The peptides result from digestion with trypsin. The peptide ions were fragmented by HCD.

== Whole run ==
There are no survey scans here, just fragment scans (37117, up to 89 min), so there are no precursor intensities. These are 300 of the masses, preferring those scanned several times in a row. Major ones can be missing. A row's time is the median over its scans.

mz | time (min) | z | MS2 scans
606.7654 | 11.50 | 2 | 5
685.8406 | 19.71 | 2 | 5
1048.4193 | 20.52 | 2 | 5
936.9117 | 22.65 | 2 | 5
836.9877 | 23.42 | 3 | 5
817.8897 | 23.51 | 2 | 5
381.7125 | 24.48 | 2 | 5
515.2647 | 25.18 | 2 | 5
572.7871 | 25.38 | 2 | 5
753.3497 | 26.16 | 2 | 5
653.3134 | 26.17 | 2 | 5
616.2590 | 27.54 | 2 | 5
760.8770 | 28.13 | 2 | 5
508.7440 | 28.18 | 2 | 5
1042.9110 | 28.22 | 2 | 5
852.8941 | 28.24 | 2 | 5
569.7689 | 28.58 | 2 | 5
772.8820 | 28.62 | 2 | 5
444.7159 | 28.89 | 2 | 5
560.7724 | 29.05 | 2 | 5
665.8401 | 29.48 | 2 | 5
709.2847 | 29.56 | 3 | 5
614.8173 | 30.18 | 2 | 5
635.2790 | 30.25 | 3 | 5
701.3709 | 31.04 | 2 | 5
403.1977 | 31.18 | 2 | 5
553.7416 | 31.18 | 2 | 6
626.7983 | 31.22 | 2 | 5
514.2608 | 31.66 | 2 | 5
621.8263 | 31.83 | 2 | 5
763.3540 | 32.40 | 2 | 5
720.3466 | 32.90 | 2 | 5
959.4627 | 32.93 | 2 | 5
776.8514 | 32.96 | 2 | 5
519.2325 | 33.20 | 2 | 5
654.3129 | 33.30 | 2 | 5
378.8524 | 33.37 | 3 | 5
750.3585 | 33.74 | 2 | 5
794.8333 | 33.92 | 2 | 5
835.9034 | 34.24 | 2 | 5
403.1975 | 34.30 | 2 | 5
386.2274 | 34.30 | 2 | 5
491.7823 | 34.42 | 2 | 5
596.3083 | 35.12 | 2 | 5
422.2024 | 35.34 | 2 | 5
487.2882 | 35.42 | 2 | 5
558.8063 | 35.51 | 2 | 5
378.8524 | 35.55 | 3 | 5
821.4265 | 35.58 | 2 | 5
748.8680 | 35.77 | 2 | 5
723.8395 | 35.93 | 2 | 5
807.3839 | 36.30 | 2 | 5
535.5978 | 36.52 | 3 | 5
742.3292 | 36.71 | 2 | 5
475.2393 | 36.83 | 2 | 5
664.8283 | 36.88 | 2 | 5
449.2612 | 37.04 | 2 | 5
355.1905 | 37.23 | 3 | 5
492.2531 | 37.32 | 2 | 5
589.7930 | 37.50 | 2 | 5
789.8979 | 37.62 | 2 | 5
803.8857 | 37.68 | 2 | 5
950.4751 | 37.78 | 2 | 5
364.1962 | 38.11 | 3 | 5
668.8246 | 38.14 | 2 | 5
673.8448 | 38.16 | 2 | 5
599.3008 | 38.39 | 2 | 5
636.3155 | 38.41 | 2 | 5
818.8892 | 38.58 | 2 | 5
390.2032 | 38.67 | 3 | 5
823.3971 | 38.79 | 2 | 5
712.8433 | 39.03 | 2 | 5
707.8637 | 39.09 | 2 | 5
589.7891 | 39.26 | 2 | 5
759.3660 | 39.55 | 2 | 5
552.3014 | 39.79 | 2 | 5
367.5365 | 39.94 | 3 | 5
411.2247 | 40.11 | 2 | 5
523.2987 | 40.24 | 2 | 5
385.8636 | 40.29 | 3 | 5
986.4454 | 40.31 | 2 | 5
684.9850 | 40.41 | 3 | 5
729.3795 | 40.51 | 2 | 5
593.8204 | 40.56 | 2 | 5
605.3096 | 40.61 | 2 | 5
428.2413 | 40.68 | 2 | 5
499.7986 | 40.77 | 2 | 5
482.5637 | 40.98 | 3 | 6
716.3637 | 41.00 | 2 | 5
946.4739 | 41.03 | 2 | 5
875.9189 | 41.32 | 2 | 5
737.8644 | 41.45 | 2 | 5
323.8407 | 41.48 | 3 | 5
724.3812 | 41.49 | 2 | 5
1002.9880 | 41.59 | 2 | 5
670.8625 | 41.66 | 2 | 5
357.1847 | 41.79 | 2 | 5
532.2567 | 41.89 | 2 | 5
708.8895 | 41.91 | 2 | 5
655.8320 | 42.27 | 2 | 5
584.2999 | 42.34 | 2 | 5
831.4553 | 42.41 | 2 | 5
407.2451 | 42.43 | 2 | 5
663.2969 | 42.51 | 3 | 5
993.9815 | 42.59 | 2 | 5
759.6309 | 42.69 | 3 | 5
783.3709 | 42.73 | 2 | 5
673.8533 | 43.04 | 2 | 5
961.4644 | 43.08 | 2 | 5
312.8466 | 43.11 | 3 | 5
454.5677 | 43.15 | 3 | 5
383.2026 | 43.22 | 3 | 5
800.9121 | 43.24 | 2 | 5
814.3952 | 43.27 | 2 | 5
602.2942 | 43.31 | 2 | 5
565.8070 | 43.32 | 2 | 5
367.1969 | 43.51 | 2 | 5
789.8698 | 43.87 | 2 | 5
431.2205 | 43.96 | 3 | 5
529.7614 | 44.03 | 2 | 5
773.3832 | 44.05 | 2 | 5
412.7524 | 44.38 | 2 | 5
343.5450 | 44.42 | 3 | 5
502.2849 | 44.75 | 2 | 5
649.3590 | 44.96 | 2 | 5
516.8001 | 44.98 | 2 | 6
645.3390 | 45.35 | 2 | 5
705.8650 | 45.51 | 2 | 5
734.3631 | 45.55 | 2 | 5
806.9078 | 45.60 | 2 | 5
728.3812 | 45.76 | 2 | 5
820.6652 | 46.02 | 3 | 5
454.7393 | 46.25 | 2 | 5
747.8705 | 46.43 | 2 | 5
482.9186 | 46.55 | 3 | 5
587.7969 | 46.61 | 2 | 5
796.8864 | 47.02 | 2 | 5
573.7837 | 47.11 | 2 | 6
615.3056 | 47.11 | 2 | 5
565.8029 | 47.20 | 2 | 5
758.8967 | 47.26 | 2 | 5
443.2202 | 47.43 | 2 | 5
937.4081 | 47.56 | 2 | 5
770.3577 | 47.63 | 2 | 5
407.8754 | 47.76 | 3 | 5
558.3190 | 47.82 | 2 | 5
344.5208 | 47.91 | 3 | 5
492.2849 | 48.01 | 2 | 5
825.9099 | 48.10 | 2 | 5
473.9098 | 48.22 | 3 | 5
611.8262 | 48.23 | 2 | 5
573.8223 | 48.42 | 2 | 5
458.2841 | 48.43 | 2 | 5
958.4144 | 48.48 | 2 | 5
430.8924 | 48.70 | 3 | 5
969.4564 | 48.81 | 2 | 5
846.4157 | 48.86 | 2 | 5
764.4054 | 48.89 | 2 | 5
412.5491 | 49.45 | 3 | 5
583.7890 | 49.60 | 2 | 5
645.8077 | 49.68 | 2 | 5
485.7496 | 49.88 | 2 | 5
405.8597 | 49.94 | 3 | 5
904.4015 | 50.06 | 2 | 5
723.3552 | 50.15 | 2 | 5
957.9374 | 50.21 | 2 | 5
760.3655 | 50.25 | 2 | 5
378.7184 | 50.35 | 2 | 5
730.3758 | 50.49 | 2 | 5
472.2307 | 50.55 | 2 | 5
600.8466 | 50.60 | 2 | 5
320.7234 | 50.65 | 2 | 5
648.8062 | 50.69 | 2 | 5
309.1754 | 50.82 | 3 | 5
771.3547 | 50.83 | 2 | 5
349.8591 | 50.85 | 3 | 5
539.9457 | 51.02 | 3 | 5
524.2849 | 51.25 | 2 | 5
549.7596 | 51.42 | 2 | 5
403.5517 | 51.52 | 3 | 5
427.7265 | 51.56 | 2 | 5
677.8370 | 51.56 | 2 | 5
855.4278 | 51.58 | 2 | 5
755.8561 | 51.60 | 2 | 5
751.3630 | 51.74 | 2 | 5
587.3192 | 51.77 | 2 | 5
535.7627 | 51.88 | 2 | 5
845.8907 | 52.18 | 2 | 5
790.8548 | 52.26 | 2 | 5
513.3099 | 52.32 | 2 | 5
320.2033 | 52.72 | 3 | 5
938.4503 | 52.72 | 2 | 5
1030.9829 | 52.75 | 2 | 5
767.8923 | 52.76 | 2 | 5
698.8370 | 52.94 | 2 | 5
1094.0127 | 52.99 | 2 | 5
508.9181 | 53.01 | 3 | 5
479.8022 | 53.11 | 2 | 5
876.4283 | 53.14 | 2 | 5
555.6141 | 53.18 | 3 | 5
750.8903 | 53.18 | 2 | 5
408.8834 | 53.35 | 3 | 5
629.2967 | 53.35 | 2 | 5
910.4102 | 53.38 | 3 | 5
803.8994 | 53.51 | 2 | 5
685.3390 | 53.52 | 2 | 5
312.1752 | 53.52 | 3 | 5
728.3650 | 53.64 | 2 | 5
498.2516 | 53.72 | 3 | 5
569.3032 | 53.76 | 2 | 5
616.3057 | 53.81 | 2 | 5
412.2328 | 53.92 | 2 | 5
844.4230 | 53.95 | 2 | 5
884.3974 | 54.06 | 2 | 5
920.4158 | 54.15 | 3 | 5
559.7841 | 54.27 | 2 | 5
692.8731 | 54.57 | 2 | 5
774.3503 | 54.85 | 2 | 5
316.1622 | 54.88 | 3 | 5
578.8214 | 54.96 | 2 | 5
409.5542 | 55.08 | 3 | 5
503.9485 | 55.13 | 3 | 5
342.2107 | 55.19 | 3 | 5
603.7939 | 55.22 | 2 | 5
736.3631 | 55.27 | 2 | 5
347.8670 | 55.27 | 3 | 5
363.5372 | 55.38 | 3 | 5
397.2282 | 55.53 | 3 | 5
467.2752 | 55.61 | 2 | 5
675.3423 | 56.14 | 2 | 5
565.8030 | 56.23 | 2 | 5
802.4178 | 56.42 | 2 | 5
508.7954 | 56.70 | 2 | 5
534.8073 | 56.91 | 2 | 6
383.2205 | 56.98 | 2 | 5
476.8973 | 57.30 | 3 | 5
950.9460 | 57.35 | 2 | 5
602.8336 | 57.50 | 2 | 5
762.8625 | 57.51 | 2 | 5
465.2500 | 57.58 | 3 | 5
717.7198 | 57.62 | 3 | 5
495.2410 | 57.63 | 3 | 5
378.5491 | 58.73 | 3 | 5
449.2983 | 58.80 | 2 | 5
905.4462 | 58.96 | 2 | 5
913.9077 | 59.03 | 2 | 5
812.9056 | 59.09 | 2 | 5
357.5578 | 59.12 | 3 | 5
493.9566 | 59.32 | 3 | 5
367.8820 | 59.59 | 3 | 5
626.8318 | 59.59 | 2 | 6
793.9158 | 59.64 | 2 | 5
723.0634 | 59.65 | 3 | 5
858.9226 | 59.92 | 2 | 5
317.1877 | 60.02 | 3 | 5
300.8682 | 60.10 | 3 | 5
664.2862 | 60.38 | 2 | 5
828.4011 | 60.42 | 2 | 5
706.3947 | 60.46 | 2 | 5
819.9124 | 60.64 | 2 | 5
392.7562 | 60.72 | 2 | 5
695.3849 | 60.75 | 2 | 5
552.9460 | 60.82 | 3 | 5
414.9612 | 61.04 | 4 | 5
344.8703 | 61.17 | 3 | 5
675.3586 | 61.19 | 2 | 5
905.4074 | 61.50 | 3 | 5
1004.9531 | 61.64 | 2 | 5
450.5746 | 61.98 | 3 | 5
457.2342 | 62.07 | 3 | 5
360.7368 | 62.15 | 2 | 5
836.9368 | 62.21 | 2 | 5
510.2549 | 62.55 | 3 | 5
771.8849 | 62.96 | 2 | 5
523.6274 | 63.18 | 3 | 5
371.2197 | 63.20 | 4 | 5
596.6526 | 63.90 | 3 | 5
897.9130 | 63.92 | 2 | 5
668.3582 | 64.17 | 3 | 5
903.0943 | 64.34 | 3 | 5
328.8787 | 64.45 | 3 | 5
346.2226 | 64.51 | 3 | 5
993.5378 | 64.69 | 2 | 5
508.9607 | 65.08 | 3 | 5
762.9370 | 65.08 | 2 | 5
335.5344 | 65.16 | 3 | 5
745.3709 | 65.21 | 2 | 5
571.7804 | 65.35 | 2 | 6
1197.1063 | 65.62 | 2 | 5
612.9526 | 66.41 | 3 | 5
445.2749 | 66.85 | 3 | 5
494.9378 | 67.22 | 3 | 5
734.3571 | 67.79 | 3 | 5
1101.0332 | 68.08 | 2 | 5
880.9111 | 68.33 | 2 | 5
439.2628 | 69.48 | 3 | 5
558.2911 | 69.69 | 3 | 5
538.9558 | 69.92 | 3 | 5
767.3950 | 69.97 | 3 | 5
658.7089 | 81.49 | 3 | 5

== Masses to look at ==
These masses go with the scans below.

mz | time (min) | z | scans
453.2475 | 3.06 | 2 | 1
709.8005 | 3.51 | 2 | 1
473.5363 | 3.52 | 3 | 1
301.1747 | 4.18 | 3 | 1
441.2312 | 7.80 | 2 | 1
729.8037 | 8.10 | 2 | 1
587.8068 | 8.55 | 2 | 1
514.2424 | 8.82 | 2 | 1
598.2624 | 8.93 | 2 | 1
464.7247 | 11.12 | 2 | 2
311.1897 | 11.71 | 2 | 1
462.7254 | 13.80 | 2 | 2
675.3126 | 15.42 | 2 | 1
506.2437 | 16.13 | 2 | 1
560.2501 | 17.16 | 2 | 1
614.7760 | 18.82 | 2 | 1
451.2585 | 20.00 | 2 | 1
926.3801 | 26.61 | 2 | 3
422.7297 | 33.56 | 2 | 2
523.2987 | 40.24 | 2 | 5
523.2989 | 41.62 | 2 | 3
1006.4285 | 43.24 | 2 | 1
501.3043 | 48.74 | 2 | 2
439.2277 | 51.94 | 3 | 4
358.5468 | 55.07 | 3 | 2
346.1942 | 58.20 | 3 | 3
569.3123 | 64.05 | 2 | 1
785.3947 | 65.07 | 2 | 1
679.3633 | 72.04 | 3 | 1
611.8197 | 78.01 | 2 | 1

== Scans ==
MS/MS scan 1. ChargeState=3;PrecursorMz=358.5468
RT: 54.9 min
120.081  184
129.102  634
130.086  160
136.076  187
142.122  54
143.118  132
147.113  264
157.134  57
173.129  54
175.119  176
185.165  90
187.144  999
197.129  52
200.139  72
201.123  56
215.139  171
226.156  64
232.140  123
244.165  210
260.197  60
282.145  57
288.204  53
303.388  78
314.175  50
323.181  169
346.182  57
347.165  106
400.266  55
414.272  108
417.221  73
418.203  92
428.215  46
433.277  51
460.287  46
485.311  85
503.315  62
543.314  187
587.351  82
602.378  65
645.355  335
Ions assigned: y1 +K (147.113) | y4 +GTK (433.277) | y6 +PD (645.355) | y6++ (323.181) | b2 +TI (215.139) | y1-H2O (129.102) | y1-NH3 (130.086) | y6-H2O++ (314.175) | b2-H2O (197.129) | a2 (187.144)
Best match: TITLPDGTKK [90%]

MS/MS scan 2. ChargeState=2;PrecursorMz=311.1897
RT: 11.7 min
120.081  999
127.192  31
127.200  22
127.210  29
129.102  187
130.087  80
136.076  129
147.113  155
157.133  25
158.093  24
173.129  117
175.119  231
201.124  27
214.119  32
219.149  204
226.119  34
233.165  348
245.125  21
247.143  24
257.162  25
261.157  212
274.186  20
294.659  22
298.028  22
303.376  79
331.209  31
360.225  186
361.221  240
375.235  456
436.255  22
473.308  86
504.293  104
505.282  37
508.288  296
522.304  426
Ions assigned: no ion series assigned
Best match: unassigned

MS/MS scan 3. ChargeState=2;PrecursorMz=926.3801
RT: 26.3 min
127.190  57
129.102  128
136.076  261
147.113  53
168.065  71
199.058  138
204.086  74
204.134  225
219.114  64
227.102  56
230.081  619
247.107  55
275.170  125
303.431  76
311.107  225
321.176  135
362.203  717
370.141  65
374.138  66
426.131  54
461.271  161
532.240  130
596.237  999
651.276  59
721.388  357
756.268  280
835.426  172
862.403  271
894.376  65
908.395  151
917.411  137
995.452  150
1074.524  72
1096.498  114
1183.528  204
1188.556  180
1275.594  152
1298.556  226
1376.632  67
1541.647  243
Ions assigned: y1 +K (147.113) | y2 +G (204.134) | y3 +A (275.170) | y4 +S (362.203) | y5 +V (461.271) | y7 +PY (721.388) | y8 +N (835.426) | y9 +C(+57.02) (995.452) | y10 +T (1096.498) | y11 +S (1183.528) | y12 +D (1298.556) | y14 +DQ (1541.647) | b2 +YM(+15.99) (311.107) | b3 +D (426.131) | y1-H2O (129.102) | b2-CH4SO (247.107) | precursor-CH4SO++ (894.376) | imm. Y (136.076)
Best match: YM(+15.99)DQDSTC(+57.02)NPYVSAGK [99%]

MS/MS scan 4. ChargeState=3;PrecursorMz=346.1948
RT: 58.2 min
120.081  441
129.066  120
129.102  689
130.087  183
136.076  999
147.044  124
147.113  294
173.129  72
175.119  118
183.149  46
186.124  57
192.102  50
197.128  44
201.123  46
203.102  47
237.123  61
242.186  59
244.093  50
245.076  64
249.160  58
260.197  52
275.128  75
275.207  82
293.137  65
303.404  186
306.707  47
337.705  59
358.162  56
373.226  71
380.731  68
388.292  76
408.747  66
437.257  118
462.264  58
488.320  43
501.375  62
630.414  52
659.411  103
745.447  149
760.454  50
Ions assigned: y1 +K (147.113) | y2 +K (275.207) | y3 +L (388.292) | y4 +L (501.375) | y5 +E (630.414) | y6 +D (745.447) | y6++ (373.226) | y7++ +A (408.747) | y8++ +G (437.257) | y1-H2O (129.102) | y1-NH3 (130.087) | y5-H2O++ (306.707) | internal-GA (129.066) | internal-LK (242.186) | internal-GAD (244.093) | internal-DE (245.076) | internal-DEL (358.162) | imm. Y (136.076)
Best match: YGADELLKK [99%]

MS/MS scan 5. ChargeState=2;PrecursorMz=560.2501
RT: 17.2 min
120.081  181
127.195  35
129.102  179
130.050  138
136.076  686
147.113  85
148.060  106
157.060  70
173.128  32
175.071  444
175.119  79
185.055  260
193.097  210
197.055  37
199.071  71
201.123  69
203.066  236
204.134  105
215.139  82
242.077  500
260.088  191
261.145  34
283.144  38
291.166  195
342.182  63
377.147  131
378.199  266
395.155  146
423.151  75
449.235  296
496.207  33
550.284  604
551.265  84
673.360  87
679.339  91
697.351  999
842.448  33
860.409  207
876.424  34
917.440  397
Ions assigned: y1 +K (147.113) | y2 +G (204.134) | y3 +S (291.166) | y4 +S (378.199) | y5 +A (449.235) | y6 +T (550.284) | y7 +F (697.351) | y8 +Y (860.409) | y9 +G (917.440) | b2 +DS (203.066) | b3 +G (260.088) | b4 +Y (423.151) | y1-H2O (129.102) | y7-H2O (679.339) | b2-H2O (185.055) | b3-H2O (242.077) | a2 (175.071) | a4 (395.155) | imm. F (120.081) | imm. Y (136.076)
Best match: DSGYFTASSGK [99%]

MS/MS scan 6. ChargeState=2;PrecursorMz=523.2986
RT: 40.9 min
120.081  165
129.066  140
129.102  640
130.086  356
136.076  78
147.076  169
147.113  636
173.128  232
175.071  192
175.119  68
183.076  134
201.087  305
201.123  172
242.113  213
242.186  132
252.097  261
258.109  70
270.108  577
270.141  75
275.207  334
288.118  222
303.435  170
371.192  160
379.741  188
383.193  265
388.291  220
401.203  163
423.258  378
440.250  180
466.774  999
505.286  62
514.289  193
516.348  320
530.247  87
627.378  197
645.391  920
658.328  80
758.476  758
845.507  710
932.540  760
Ions assigned: y1 +K (147.113) | y2 +K (275.207) | y3 +L (388.291) | y4 +Q (516.348) | y5 +E (645.391) | y6 +L (758.476) | y6++ (379.741) | y7 +S (845.507) | y7++ (423.258) | y8 +S (932.540) | y8++ (466.774) | b2 +(+42.01)-AS (201.087) | b3 +S (288.118) | b4 +L (401.203) | b5 +E (530.247) | y1-H2O (129.102) | y1-NH3 (130.086) | y5-H2O (627.378) | b2-H2O (183.076) | b3-H2O (270.108) | b4-H2O (383.193) | precursor-H2O++ (514.289) | internal-SS-CO (147.076) | internal-SL-CO (173.128) | internal-SS (175.071) | internal-SL (201.123) | internal-LK (242.186) | internal-EQ (258.109) | internal-LEQ (371.192)
Best match: (+42.01)-ASSLEQLKK [99%]

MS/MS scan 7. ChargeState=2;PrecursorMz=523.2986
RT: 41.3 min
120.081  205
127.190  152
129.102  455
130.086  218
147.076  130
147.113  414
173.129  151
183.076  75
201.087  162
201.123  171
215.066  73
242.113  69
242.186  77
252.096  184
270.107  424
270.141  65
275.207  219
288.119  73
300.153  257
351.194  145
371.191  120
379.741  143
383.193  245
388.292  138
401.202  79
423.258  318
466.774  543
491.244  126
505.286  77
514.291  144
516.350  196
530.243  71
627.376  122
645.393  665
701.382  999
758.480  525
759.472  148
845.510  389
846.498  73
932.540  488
The same precursor as scan 6 and at about the same time. The peaks in common include that scan's y4, y5, y6, y6++, y7, y7++, y8 and y8++.
Ions assigned: y1 +K (147.113) | y2 +K (275.207) | y3 +L (388.292) | y4 +Q (516.350) | y5 +E (645.393) | y6 +L (758.480) | y6++ (379.741) | y7 +S (845.510) | y7++ (423.258) | y8 +S (932.540) | y8++ (466.774) | b2 +(+42.01)-AS (201.087) | b3 +S (288.119) | b4 +L (401.202) | b5 +E (530.243) | y1-H2O (129.102) | y1-NH3 (130.086) | y5-H2O (627.376) | b2-H2O (183.076) | b3-H2O (270.107) | b4-H2O (383.193) | precursor-H2O++ (514.291) | internal-SL-CO (173.129) | internal-SL (201.123) | internal-LK (242.186) | internal-LEQ (371.191)
Best match: (+42.01)-ASSLEQLKK [99%]

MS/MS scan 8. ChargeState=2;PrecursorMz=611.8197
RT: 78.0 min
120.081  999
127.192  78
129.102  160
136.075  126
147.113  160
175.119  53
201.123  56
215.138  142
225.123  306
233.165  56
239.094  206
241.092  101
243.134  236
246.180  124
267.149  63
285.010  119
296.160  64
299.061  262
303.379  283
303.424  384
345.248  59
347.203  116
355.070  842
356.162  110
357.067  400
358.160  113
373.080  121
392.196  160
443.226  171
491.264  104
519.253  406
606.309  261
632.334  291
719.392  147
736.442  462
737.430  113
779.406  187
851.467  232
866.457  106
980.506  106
Ions assigned: y1 +K (147.113) | y2 +V (246.180) | y3 +V (345.248) | y6 +PFF (736.442) | y7 +D (851.467) | y8 +E (980.506) | b2 +(+42.01)-SL (243.134) | y1-H2O (129.102) | b2-H2O (225.123) | a2 (215.138) | internal-LED (358.160) | internal-PFF (392.196) | internal-PFFV (491.264) | imm. F (120.081)
Best match: (+42.01)-SLEDPFFVVK [99%]

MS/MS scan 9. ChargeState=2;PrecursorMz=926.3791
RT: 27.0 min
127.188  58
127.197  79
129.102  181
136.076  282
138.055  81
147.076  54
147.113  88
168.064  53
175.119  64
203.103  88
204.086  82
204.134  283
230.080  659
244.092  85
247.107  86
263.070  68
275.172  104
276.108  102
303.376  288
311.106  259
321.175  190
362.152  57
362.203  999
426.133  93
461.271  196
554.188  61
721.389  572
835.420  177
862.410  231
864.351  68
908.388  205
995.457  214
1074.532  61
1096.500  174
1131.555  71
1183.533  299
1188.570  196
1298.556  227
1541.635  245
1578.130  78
Same precursor as scan 3. Recurring here: scan 3's y5, y7, y8, y9, y10, y11, y12 and y14.
Ions assigned: y1 +K (147.113) | y2 +G (204.134) | y3 +A (275.172) | y4 +S (362.203) | y5 +V (461.271) | y7 +PY (721.389) | y8 +N (835.420) | y9 +C(+57.02) (995.457) | y10 +T (1096.500) | y11 +S (1183.533) | y12 +D (1298.556) | y14 +DQ (1541.635) | b2 +YM(+15.99) (311.106) | b3 +D (426.133) | b4 +Q (554.188) | y1-H2O (129.102) | b2-CH4SO (247.107) | internal-DQ (244.092) | internal-M(+15.99)D (263.070) | imm. Y (136.076)
Best match: YM(+15.99)DQDSTC(+57.02)NPYVSAGK [99%]

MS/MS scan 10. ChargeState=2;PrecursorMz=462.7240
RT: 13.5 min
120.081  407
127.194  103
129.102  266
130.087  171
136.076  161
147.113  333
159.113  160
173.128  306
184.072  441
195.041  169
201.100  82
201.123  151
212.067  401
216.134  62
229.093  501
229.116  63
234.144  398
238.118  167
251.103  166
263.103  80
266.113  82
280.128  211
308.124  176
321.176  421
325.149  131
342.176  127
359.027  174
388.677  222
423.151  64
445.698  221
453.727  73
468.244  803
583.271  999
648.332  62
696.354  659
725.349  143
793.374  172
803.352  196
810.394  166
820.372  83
Ions assigned: y1 +K (147.113) | y2 +S (234.144) | y3 +S (321.176) | y4 +F (468.244) | y5 +D (583.271) | y6 +L (696.354) | y7 +N (810.394) | b2 +NN (229.093) | b3 +L (342.176) | y1-H2O (129.102) | y1-NH3 (130.087) | y2-H2O (216.134) | y7-NH3 (793.374) | b2-NH3 (212.067) | b3-NH3 (325.149) | a2 (201.100) | internal-LD-CO (201.123) | internal-LD (229.116) | internal-DF (263.103) | imm. F (120.081)
Best match: NNLDFSSK [99%]

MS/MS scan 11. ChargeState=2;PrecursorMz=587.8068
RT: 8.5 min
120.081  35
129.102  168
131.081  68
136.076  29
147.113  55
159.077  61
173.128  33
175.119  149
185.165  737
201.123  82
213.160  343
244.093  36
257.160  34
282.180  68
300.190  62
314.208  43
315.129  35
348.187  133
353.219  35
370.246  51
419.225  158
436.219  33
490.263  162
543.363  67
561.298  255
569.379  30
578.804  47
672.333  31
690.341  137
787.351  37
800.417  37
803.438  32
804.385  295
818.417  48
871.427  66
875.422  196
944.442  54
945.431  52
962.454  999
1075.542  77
Ions assigned: y1 +K (147.113) | y4 +GGS (348.187) | y5 +A (419.225) | y6 +A (490.263) | y7 +A (561.298) | y8 +E (690.341) | y9 +N (804.385) | y10 +A (875.422) | y11 +S (962.454) | y12 +L (1075.542) | b2 +VL (213.160) | b3 +S (300.190) | y1-H2O (129.102) | y8-H2O (672.333) | y9-NH3 (787.351) | y11-H2O (944.442) | y11-NH3 (945.431) | b3-H2O (282.180) | b4-H2O (353.219) | a2 (185.165) | precursor-H2O++ (578.804) | internal-SA-CO (131.081) | internal-SA (159.077) | internal-LS-CO (173.128) | internal-LS (201.123) | internal-NE (244.093) | internal-ANE (315.129)
Best match: VLSANEAAAGGSK [99%]

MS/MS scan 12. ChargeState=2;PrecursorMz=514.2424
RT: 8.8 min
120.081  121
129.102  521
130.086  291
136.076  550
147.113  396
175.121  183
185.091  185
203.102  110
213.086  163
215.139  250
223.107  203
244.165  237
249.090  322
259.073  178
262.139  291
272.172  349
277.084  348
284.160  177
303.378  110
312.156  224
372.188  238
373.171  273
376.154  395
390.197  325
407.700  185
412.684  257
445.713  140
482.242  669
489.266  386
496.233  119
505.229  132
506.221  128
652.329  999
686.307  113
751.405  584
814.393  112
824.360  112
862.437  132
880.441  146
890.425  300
Ions assigned: y1 +K (147.113) | y2 +D (262.139) | y3 +Q (390.197) | y4 +V (489.266) | y5 +Y (652.329) | y6 +V (751.405) | y7 +E (880.441) | b2 +M(+15.99)E (277.084) | b3 +V (376.154) | y1-H2O (129.102) | y1-NH3 (130.086) | y3-H2O (372.188) | y3-NH3 (373.171) | y7-H2O (862.437) | b2-CH4SO (213.086) | b2-H2O (259.073) | b3-CH4SO (312.156) | a2 (249.090) | precursor-CH4SO++ (482.242) | internal-YVQD (506.221) | imm. Y (136.076)
Best match: M(+15.99)EVYVQDK [99%]

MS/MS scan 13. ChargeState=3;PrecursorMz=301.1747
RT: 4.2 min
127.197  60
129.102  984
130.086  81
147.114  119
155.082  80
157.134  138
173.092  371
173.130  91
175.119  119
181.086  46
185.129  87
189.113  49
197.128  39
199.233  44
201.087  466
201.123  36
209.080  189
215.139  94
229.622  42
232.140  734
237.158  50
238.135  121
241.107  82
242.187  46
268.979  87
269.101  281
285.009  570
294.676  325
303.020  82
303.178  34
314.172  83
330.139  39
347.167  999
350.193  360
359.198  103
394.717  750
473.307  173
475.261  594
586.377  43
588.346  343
Ions assigned: y1 +R (175.119) | y2 +G (232.140) | y3 +N(+0.98) (347.167) | y4 +K (475.261) | y4++ (238.135) | y5 +I (588.346) | y5++ (294.676) | y6++ +E (359.198) | y7++ +A (394.717) | b2 +IA (185.129) | b3 +E (314.172) | y3-NH3 (330.139) | y4-NH3++ (229.622) | y6-H2O++ (350.193) | a2 (157.134) | internal-AE-CO (173.092) | internal-AE (201.087) | internal-IK (242.187)
Best match: IAEIKN(+0.98)GR [60%] / LAELKN(+0.98)GR [35%]
The I/L forms fit the peaks equally well.

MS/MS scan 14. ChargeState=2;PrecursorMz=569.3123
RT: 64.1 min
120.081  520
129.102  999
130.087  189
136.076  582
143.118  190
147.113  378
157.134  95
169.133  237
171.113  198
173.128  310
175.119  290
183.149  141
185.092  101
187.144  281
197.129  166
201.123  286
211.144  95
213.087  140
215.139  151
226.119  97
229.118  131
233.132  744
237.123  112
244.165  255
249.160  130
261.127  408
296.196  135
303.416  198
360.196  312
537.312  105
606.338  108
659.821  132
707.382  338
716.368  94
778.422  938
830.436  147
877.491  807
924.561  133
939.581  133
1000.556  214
Ions assigned: y1 +R (175.119) | y5 (606.338) | y6 +T (707.382) | y7 +A (778.422) | y8 +V (877.491) | b2 +M(+15.99)L (261.127) | b3 +V (360.196) | b2-CH4SO (197.129) | b3-CH4SO (296.196) | a2 (233.132) | precursor-CH4SO++ (537.312) | internal-VA-CO (143.118) | internal-VA (171.113) | imm. F (120.081)
Best match: M(+15.99)LVATNLFGR [90%]

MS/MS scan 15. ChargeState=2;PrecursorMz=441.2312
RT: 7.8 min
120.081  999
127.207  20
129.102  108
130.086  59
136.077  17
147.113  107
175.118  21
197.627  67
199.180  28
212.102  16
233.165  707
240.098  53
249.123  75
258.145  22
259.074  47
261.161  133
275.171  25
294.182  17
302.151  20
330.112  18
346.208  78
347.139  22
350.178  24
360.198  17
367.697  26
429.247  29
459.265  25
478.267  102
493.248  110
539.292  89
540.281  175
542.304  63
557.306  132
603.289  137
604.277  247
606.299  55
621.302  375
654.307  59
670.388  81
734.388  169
Ions assigned: y1 +K (147.113) | y2 +Q (275.171) | y3 +A (346.208) | y4 +M(+15.99) (493.248) | y5 +Q (621.302) | y6 +L (734.388) | y6++ (367.697) | b2 +FL (261.161) | y1-H2O (129.102) | y1-NH3 (130.086) | y2-NH3 (258.145) | y4-CH4SO (429.247) | y5-CH4SO (557.306) | y5-NH3 (604.277) | y6-CH4SO (670.388) | a2 (233.165) | internal-QM(+15.99)A (347.139) | imm. F (120.081)
Best match: FLQM(+15.99)AQK [99%]

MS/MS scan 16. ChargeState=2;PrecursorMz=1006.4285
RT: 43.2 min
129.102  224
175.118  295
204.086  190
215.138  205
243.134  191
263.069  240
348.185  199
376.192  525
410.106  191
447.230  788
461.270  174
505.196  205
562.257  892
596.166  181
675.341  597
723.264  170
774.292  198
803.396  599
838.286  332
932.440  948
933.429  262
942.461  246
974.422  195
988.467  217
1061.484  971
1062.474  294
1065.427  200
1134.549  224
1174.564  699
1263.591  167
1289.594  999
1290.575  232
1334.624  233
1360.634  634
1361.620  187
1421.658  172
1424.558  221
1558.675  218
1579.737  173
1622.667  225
Ions assigned: y1 +R (175.118) | y3 +SN (376.192) | y4 +A (447.230) | y5 +D (562.257) | y6 +L (675.341) | y7 +Q (803.396) | y8 +E (932.440) | y9 +E (1061.484) | y10 +L (1174.564) | y11 +D (1289.594) | y12 +A (1360.634) | b2 +IE (243.134) | b4 +M(+15.99)D (505.196) | b6 +M(+15.99)A (723.264) | b7 +D (838.286) | b7-CH4SO (774.292) | a2 (215.138) | internal-M(+15.99)D (263.069) | internal-M(+15.99)DM(+15.99) (410.106)
Best match: IEM(+15.99)DM(+15.99)ADLEEQLDASNR [99%]

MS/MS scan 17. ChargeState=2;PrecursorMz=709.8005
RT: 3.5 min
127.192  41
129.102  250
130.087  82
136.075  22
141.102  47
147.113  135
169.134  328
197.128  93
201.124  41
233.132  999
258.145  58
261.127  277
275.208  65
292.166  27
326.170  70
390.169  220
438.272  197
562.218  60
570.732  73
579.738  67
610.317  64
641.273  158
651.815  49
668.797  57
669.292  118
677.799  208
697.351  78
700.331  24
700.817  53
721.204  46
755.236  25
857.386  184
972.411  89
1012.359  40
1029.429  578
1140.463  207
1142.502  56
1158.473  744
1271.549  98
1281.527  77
Ions assigned: y1 +K (147.113) | y2 +K (275.208) | y3 +Y (438.272) | y5 +GD (610.317) | y6 +S (697.351) | y7 +C(+57.02) (857.386) | y8 +D (972.411) | y9 +G (1029.429) | y10 +E (1158.473) | y10++ (579.738) | y11 +I (1271.549) | b2 +M(+15.99)I (261.127) | b3 +E (390.169) | b5 +GD (562.218) | y1-H2O (129.102) | y1-NH3 (130.087) | y10-H2O (1140.463) | y10-H2O++ (570.732) | b2-CH4SO (197.128) | b3-CH4SO (326.170) | a2 (233.132) | precursor-CH4SO++ (677.799) | internal-YK (292.166) | imm. Y (136.075)
Best match: M(+15.99)IEGDC(+57.02)SGDYKK [99%]

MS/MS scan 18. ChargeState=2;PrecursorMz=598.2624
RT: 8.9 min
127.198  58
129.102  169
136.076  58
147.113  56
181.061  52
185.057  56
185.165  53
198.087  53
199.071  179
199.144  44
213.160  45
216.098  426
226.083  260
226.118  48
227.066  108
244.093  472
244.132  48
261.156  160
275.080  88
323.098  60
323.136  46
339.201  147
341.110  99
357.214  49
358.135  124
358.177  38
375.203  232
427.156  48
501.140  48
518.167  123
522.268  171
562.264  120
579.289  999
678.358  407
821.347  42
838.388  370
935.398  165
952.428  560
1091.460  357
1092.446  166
Ions assigned: y1 +K (147.113) | y2 +N (261.156) | y3 +N (375.203) | y4 +F (522.268) | y5 +G (579.289) | y6 +V (678.358) | y7 +C(+57.02) (838.388) | y8 +N (952.428) | b2 +NE (244.093) | b3 +N (358.135) | b4 +C(+57.02) (518.167) | y1-H2O (129.102) | y2-NH3 (244.132) | y3-NH3 (358.177) | y5-NH3 (562.264) | y8-NH3 (935.398) | b2-H2O (226.083) | b2-NH3 (227.066) | b3-NH3 (341.110) | b4-NH3 (501.140) | a2 (216.098) | internal-NC(+57.02) (275.080)
Best match: NENC(+57.02)VGFNNK [99%]

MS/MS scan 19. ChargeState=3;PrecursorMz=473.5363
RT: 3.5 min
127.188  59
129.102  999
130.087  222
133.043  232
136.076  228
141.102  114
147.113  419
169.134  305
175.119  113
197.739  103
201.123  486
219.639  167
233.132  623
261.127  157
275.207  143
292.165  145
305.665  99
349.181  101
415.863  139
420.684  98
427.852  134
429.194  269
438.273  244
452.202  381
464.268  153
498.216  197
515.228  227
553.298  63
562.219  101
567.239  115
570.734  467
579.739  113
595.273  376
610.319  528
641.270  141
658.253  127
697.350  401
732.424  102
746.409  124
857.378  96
Same neutral mass as scan 17, at another charge and at about the same time. The peaks in common include that scan's b5, y1, y2, y3, y5, y6, y7 and y10++.
Ions assigned: y1 +K (147.113) | y2 +K (275.207) | y3 +Y (438.273) | y3++ (219.639) | y4 +D (553.298) | y5 +G (610.319) | y5++ (305.665) | y6 +S (697.350) | y6++ (349.181) | y7 +C(+57.02) (857.378) | y7++ (429.194) | y10++ +EGD (579.739) | b2 +M(+15.99)I (261.127) | b5 +EGD (562.219) | y1-H2O (129.102) | y1-NH3 (130.087) | y7-NH3++ (420.684) | y10-H2O++ (570.734) | b5-CH4SO (498.216) | b6-CH4SO (658.253) | a2 (233.132) | precursor-CH4SO+++ (452.202) | internal-YK (292.165) | imm. C(cam) (133.043) | imm. Y (136.076)
Best match: M(+15.99)IEGDC(+57.02)SGDYKK [99%]

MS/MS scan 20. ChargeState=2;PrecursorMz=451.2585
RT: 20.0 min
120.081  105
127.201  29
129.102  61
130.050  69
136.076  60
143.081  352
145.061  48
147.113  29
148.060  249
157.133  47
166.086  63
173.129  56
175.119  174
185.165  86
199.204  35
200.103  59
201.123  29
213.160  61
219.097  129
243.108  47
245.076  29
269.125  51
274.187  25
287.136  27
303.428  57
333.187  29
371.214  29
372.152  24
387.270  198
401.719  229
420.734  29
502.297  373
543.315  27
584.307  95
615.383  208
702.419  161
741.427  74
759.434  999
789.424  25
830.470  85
Ions assigned: y1 +R (175.119) | y2 +V (274.187) | y3 +I (387.270) | y4 +D (502.297) | y5 +I (615.383) | y6 +S (702.419) | y7 +G (759.434) | y8 +A (830.470) | b2 +AA (143.081) | b3 +G (200.103) | b4 +S (287.136) | y7-H2O (741.427) | y7-H2O++ (371.214) | b4-H2O (269.125) | internal-GS (145.061) | internal-SI-CO (173.129) | internal-IV-CO (185.165) | internal-SI (201.123) | internal-IV (213.160)
Best match: AAGSIDIVR [99%]

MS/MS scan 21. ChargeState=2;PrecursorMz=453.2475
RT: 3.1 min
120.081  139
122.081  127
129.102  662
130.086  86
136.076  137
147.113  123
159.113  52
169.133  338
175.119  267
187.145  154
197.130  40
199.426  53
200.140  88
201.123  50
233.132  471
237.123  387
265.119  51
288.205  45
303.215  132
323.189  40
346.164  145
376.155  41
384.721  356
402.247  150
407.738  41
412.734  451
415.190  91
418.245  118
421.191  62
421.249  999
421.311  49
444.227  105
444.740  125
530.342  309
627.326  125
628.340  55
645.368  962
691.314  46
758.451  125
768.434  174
Ions assigned: y1 +R (175.119) | y2 +L (288.205) | y3 +N (402.247) | y4 +K (530.342) | y5 +D (645.368) | y5++ (323.189) | y6 +I (758.451) | b3 +M(+15.99)ID (376.155) | y5-NH3 (628.340) | b2-CH4SO (197.130) | a2 (233.132) | precursor-CH4SO++ (421.249) | precursor-NH3++ (444.740)
Best match: M(+15.99)IDKNLR [99%]

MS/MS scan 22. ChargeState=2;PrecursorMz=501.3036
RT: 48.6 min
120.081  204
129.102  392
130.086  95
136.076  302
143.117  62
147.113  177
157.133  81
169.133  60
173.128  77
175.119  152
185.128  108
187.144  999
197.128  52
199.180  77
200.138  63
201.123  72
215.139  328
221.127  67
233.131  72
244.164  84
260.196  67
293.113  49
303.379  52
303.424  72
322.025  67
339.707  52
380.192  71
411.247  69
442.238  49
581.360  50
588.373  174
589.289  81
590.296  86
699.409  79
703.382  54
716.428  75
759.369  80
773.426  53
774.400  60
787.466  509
Ions assigned: no ion series assigned
Best match: no peptide assigned

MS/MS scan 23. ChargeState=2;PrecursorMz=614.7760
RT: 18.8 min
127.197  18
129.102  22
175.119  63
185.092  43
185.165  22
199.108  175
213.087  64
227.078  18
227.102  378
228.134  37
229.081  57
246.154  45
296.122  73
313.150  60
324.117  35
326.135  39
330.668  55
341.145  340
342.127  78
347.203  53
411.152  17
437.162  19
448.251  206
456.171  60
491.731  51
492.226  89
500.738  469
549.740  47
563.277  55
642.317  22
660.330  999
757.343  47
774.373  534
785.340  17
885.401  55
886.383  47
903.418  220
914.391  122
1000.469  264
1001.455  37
Ions assigned: y1 +R (175.119) | y2 +A (246.154) | y3 +T (347.203) | y4 +T (448.251) | y5 +D (563.277) | y6 +P (660.330) | y6++ (330.668) | y7 +N (774.373) | y8 +E (903.418) | y9 +P (1000.469) | y9++ (500.738) | b2 +(+42.01)-AD (229.081) | b3 +P (326.135) | y6-H2O (642.317) | y7-NH3 (757.343) | y8-H2O (885.401) | y8-NH3 (886.383) | y9-H2O++ (491.731) | y9-NH3++ (492.226) | y10-NH3++ (549.740) | b4-H2O (437.162) | internal-DP-CO (185.092) | internal-PE-CO (199.108) | internal-DP (213.087) | internal-PE (227.102) | internal-DPE-H2O (324.117) | internal-PEN (341.145) | internal-DPE (342.127) | internal-DPEN (456.171)
Best match: (+42.01)-ADPENPDTTAR [99%]

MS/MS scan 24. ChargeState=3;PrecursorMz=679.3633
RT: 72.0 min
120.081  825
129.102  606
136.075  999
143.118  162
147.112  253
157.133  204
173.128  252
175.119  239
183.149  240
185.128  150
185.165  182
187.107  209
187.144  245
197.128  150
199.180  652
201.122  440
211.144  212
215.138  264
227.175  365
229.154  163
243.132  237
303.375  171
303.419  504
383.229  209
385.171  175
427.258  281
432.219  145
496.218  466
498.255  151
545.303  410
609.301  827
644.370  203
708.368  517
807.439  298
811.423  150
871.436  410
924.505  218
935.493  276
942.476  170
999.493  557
Ions assigned: y1 +R (175.119) | y4 +SM(+15.99)S (496.218) | y5 +I (609.301) | y6 +V (708.368) | y7 +Y (871.436) | y8 +A (942.476) | y9 +G (999.493) | b2 +II (227.175) | b4 +AE (427.258) | b9 (924.505) | y4-CH4SO (432.219) | y5-CH4SO (545.303) | y6-CH4SO (644.370) | y7-CH4SO (807.439) | y9-CH4SO (935.493) | a2 (199.180) | internal-IA-CO (157.133) | internal-IS-CO (173.128) | internal-LP-CO (183.149) | internal-IA (185.128) | internal-IS (201.122) | internal-LP (211.144) | internal-EL-CO (215.138) | internal-EL (243.132) | internal-PSEA (385.171) | internal-PSEAL (498.255) | imm. Y (136.075)
Best match: IIAELPSEALGAYVISM(+15.99)SR [99%]

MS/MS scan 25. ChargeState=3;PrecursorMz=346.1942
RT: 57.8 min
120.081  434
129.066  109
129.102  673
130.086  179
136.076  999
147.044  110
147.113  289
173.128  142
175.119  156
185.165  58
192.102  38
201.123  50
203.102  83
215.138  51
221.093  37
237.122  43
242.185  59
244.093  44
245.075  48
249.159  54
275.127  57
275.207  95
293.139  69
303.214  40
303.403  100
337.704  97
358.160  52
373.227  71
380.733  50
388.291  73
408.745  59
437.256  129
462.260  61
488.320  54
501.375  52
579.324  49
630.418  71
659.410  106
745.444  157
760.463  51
The same precursor as scan 4 and at about the same time. Recurring here: scan 4's y2, y3, y4, y5, y6, y6++, y7++ and y8++.
Ions assigned: y1 +K (147.113) | y2 +K (275.207) | y3 +L (388.291) | y4 +L (501.375) | y5 +E (630.418) | y6 +D (745.444) | y6++ (373.227) | y7++ +A (408.745) | y8++ +G (437.256) | b2 +YG (221.093) | y1-H2O (129.102) | y1-NH3 (130.086) | internal-GA (129.066) | internal-LK (242.185) | internal-GAD (244.093) | internal-DE (245.075) | internal-DEL (358.160) | imm. Y (136.076)
Best match: YGADELLKK [99%]

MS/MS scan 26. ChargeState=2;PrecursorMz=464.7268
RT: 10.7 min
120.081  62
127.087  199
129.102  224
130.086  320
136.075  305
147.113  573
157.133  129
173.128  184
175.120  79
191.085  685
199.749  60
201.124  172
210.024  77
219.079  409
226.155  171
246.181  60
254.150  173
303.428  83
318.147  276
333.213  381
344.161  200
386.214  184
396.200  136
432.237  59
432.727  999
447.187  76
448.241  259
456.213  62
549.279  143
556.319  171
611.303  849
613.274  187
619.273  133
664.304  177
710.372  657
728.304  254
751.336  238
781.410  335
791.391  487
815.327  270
Ions assigned: y1 +K (147.113) | y2 +V (246.181) | y3 +S (333.213) | y4 +D (448.241) | y5 +Y (611.303) | y6 +V (710.372) | y7 +A (781.410) | b2 +M(+15.99)A (219.079) | b3 +V (318.147) | y1-H2O (129.102) | y1-NH3 (130.086) | b3-CH4SO (254.150) | b6-CH4SO (619.273) | a2 (191.085) | precursor-CH4SO++ (432.727) | precursor-NH3++ (456.213) | imm. Y (136.075)
Best match: M(+15.99)AVYDSVK [99%]

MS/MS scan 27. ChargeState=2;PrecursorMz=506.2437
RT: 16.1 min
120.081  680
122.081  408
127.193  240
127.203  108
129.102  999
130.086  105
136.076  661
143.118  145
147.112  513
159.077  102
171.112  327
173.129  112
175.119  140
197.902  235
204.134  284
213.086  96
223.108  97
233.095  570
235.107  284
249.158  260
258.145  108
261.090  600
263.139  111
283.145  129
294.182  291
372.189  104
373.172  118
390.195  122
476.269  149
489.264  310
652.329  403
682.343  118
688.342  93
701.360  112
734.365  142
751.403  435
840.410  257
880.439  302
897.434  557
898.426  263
Compared with scan 12, this peptide measures about 16.00 Da lighter. Recurring here: that scan's y1, y3, y4, y5, y6 and y7. Moved by the same mass: that scan's b2 to 261.090.
Ions assigned: y1 +K (147.112) | y3 +QD (390.195) | y4 +V (489.264) | y5 +Y (652.329) | y6 +V (751.403) | y7 +E (880.439) | b2 +ME (261.090) | y1-H2O (129.102) | y1-NH3 (130.086) | y3-H2O (372.189) | y3-NH3 (373.172) | y6-NH3 (734.365) | a2 (233.095) | imm. Y (136.076)
Best match: MEVYVQDK [99%]

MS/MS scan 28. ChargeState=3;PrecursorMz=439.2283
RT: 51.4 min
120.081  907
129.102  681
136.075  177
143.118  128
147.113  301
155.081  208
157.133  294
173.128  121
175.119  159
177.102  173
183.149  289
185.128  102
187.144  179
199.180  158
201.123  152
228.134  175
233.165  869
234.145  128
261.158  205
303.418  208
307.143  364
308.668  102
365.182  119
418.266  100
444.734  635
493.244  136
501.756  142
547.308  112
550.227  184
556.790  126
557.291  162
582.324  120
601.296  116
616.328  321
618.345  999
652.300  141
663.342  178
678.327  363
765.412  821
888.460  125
Ions assigned: y1 +K (147.113) | y2 +C(+57.02) (307.143) | y4 +QD (550.227) | y5 +K (678.327) | y7 +PI (888.460) | y7++ (444.734) | y8++ +N (501.756) | y1-H2O (129.102) | y8-NH3++ (493.244) | internal-PIKQD (582.324)
Best match: EALNPIKQDC(+57.02)K [99%]

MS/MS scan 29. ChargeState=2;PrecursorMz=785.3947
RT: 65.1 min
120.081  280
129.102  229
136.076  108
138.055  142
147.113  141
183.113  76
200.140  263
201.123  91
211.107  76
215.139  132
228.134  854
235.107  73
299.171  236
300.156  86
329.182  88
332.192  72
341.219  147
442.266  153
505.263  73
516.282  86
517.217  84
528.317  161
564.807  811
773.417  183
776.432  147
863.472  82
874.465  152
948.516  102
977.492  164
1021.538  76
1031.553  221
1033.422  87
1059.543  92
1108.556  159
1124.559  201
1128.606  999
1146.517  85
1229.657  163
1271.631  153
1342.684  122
Ions assigned: no ion series assigned
Best match: unidentified
Part of the spectrum fits: LNITPPASPVFGASAK [z=2] - y1 (147.113) | b2 (228.134) | b3 (341.219) | b4 (442.266) | y8 (776.432) | y11 (1031.553) | y12 (1128.606) | y13 (1229.657)

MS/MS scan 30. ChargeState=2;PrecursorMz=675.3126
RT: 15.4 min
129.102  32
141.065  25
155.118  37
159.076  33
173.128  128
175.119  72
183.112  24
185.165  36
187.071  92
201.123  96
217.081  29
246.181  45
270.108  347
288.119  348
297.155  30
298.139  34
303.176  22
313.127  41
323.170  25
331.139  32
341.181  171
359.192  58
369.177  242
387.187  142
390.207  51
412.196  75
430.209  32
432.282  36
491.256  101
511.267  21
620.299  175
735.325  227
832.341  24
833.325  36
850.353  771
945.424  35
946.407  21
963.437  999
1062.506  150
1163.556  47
Ions assigned: y1 +R (175.119) | y2 +Q (303.176) | y3 +S (390.207) | y4 +T (491.256) | y5 +E (620.299) | y6 +D (735.325) | y7 +D (850.353) | y8 +I (963.437) | y9 +V (1062.506) | y10 +T (1163.556) | b2 +AD (187.071) | b3 +T (288.119) | b4 +V (387.187) | y7-H2O (832.341) | y7-NH3 (833.325) | y8-H2O (945.424) | y8-NH3 (946.407) | b3-H2O (270.108) | b4-H2O (369.177) | a2 (159.076) | a4 (359.192) | internal-TV-CO (173.128) | internal-TV-H2O (183.112) | internal-TV (201.123) | internal-DT (217.081)
Best match: ADTVIDDETSQR [99%]

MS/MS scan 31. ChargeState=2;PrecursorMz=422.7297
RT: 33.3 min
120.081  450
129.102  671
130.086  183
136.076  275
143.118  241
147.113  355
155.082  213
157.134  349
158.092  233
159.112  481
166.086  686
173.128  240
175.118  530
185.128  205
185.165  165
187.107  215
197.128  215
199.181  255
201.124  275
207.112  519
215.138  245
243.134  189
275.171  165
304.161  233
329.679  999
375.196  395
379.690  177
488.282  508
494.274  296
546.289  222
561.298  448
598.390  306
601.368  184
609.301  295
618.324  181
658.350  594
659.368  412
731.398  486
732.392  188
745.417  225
Ions assigned: no ion series assigned
Best match: no reliable match

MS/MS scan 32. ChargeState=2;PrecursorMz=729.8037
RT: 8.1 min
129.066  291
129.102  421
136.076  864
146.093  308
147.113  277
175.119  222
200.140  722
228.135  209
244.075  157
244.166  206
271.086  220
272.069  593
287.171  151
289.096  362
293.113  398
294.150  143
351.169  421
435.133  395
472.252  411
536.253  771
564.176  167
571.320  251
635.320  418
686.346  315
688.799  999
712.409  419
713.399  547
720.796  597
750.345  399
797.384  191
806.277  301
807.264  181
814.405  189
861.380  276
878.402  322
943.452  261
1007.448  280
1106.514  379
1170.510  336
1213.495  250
Ions assigned: y1 +K (147.113) | y2 +M(+15.99) (294.150) | y3 +G (351.169) | y5 +GQ (536.253) | y6 +V (635.320) | y7 +D (750.345) | y8 +Q (878.402) | y9 +E (1007.448) | y10 +Y (1170.510) | b2 +QC(+57.02) (289.096) | y1-H2O (129.102) | y3-CH4SO (287.171) | y5-CH4SO (472.252) | y6-CH4SO (571.320) | y7-CH4SO (686.346) | y8-CH4SO (814.405) | y8-NH3 (861.380) | y9-CH4SO (943.452) | y10-CH4SO (1106.514) | b2-H2O (271.086) | b2-NH3 (272.069) | b3-NH3 (435.133) | b4-NH3 (564.176) | b6-H2O (806.277) | b6-NH3 (807.264) | precursor-H2O++ (720.796) | internal-YE (293.113) | imm. Y (136.076)
Best match: QC(+57.02)YEQDVGQGM(+15.99)K [99%]

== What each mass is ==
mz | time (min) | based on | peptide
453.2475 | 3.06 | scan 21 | M(+15.99)IDKNLR
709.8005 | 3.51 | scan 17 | M(+15.99)IEGDC(+57.02)SGDYKK
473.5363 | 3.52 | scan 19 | M(+15.99)IEGDC(+57.02)SGDYKK
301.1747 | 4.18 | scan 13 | IAEIKN(+0.98)GR (I or L uncertain)
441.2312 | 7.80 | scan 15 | FLQM(+15.99)AQK
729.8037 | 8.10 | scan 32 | QC(+57.02)YEQDVGQGM(+15.99)K
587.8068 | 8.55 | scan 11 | VLSANEAAAGGSK
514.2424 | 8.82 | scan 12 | M(+15.99)EVYVQDK
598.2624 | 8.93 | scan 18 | NENC(+57.02)VGFNNK
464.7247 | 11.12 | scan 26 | M(+15.99)AVYDSVK
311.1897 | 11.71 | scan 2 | no label
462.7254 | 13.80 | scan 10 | NNLDFSSK
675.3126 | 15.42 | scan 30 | ADTVIDDETSQR
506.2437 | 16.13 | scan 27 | MEVYVQDK
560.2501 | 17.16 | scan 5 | DSGYFTASSGK
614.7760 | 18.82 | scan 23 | (+42.01)-ADPENPDTTAR
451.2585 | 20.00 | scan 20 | AAGSIDIVR
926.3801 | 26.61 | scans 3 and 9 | YM(+15.99)DQDSTC(+57.02)NPYVSAGK
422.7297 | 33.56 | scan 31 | no label
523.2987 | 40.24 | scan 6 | (+42.01)-ASSLEQLKK
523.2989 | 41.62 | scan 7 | (+42.01)-ASSLEQLKK
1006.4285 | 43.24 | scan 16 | IEM(+15.99)DM(+15.99)ADLEEQLDASNR
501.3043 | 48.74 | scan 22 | no label
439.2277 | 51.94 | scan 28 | EALNPIKQDC(+57.02)K
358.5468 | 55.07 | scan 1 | TITLPDGTKK
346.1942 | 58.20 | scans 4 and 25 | YGADELLKK
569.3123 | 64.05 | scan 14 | M(+15.99)LVATNLFGR
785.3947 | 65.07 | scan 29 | no label
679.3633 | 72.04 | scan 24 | IIAELPSEALGAYVISM(+15.99)SR
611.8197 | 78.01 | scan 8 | (+42.01)-SLEDPFFVVK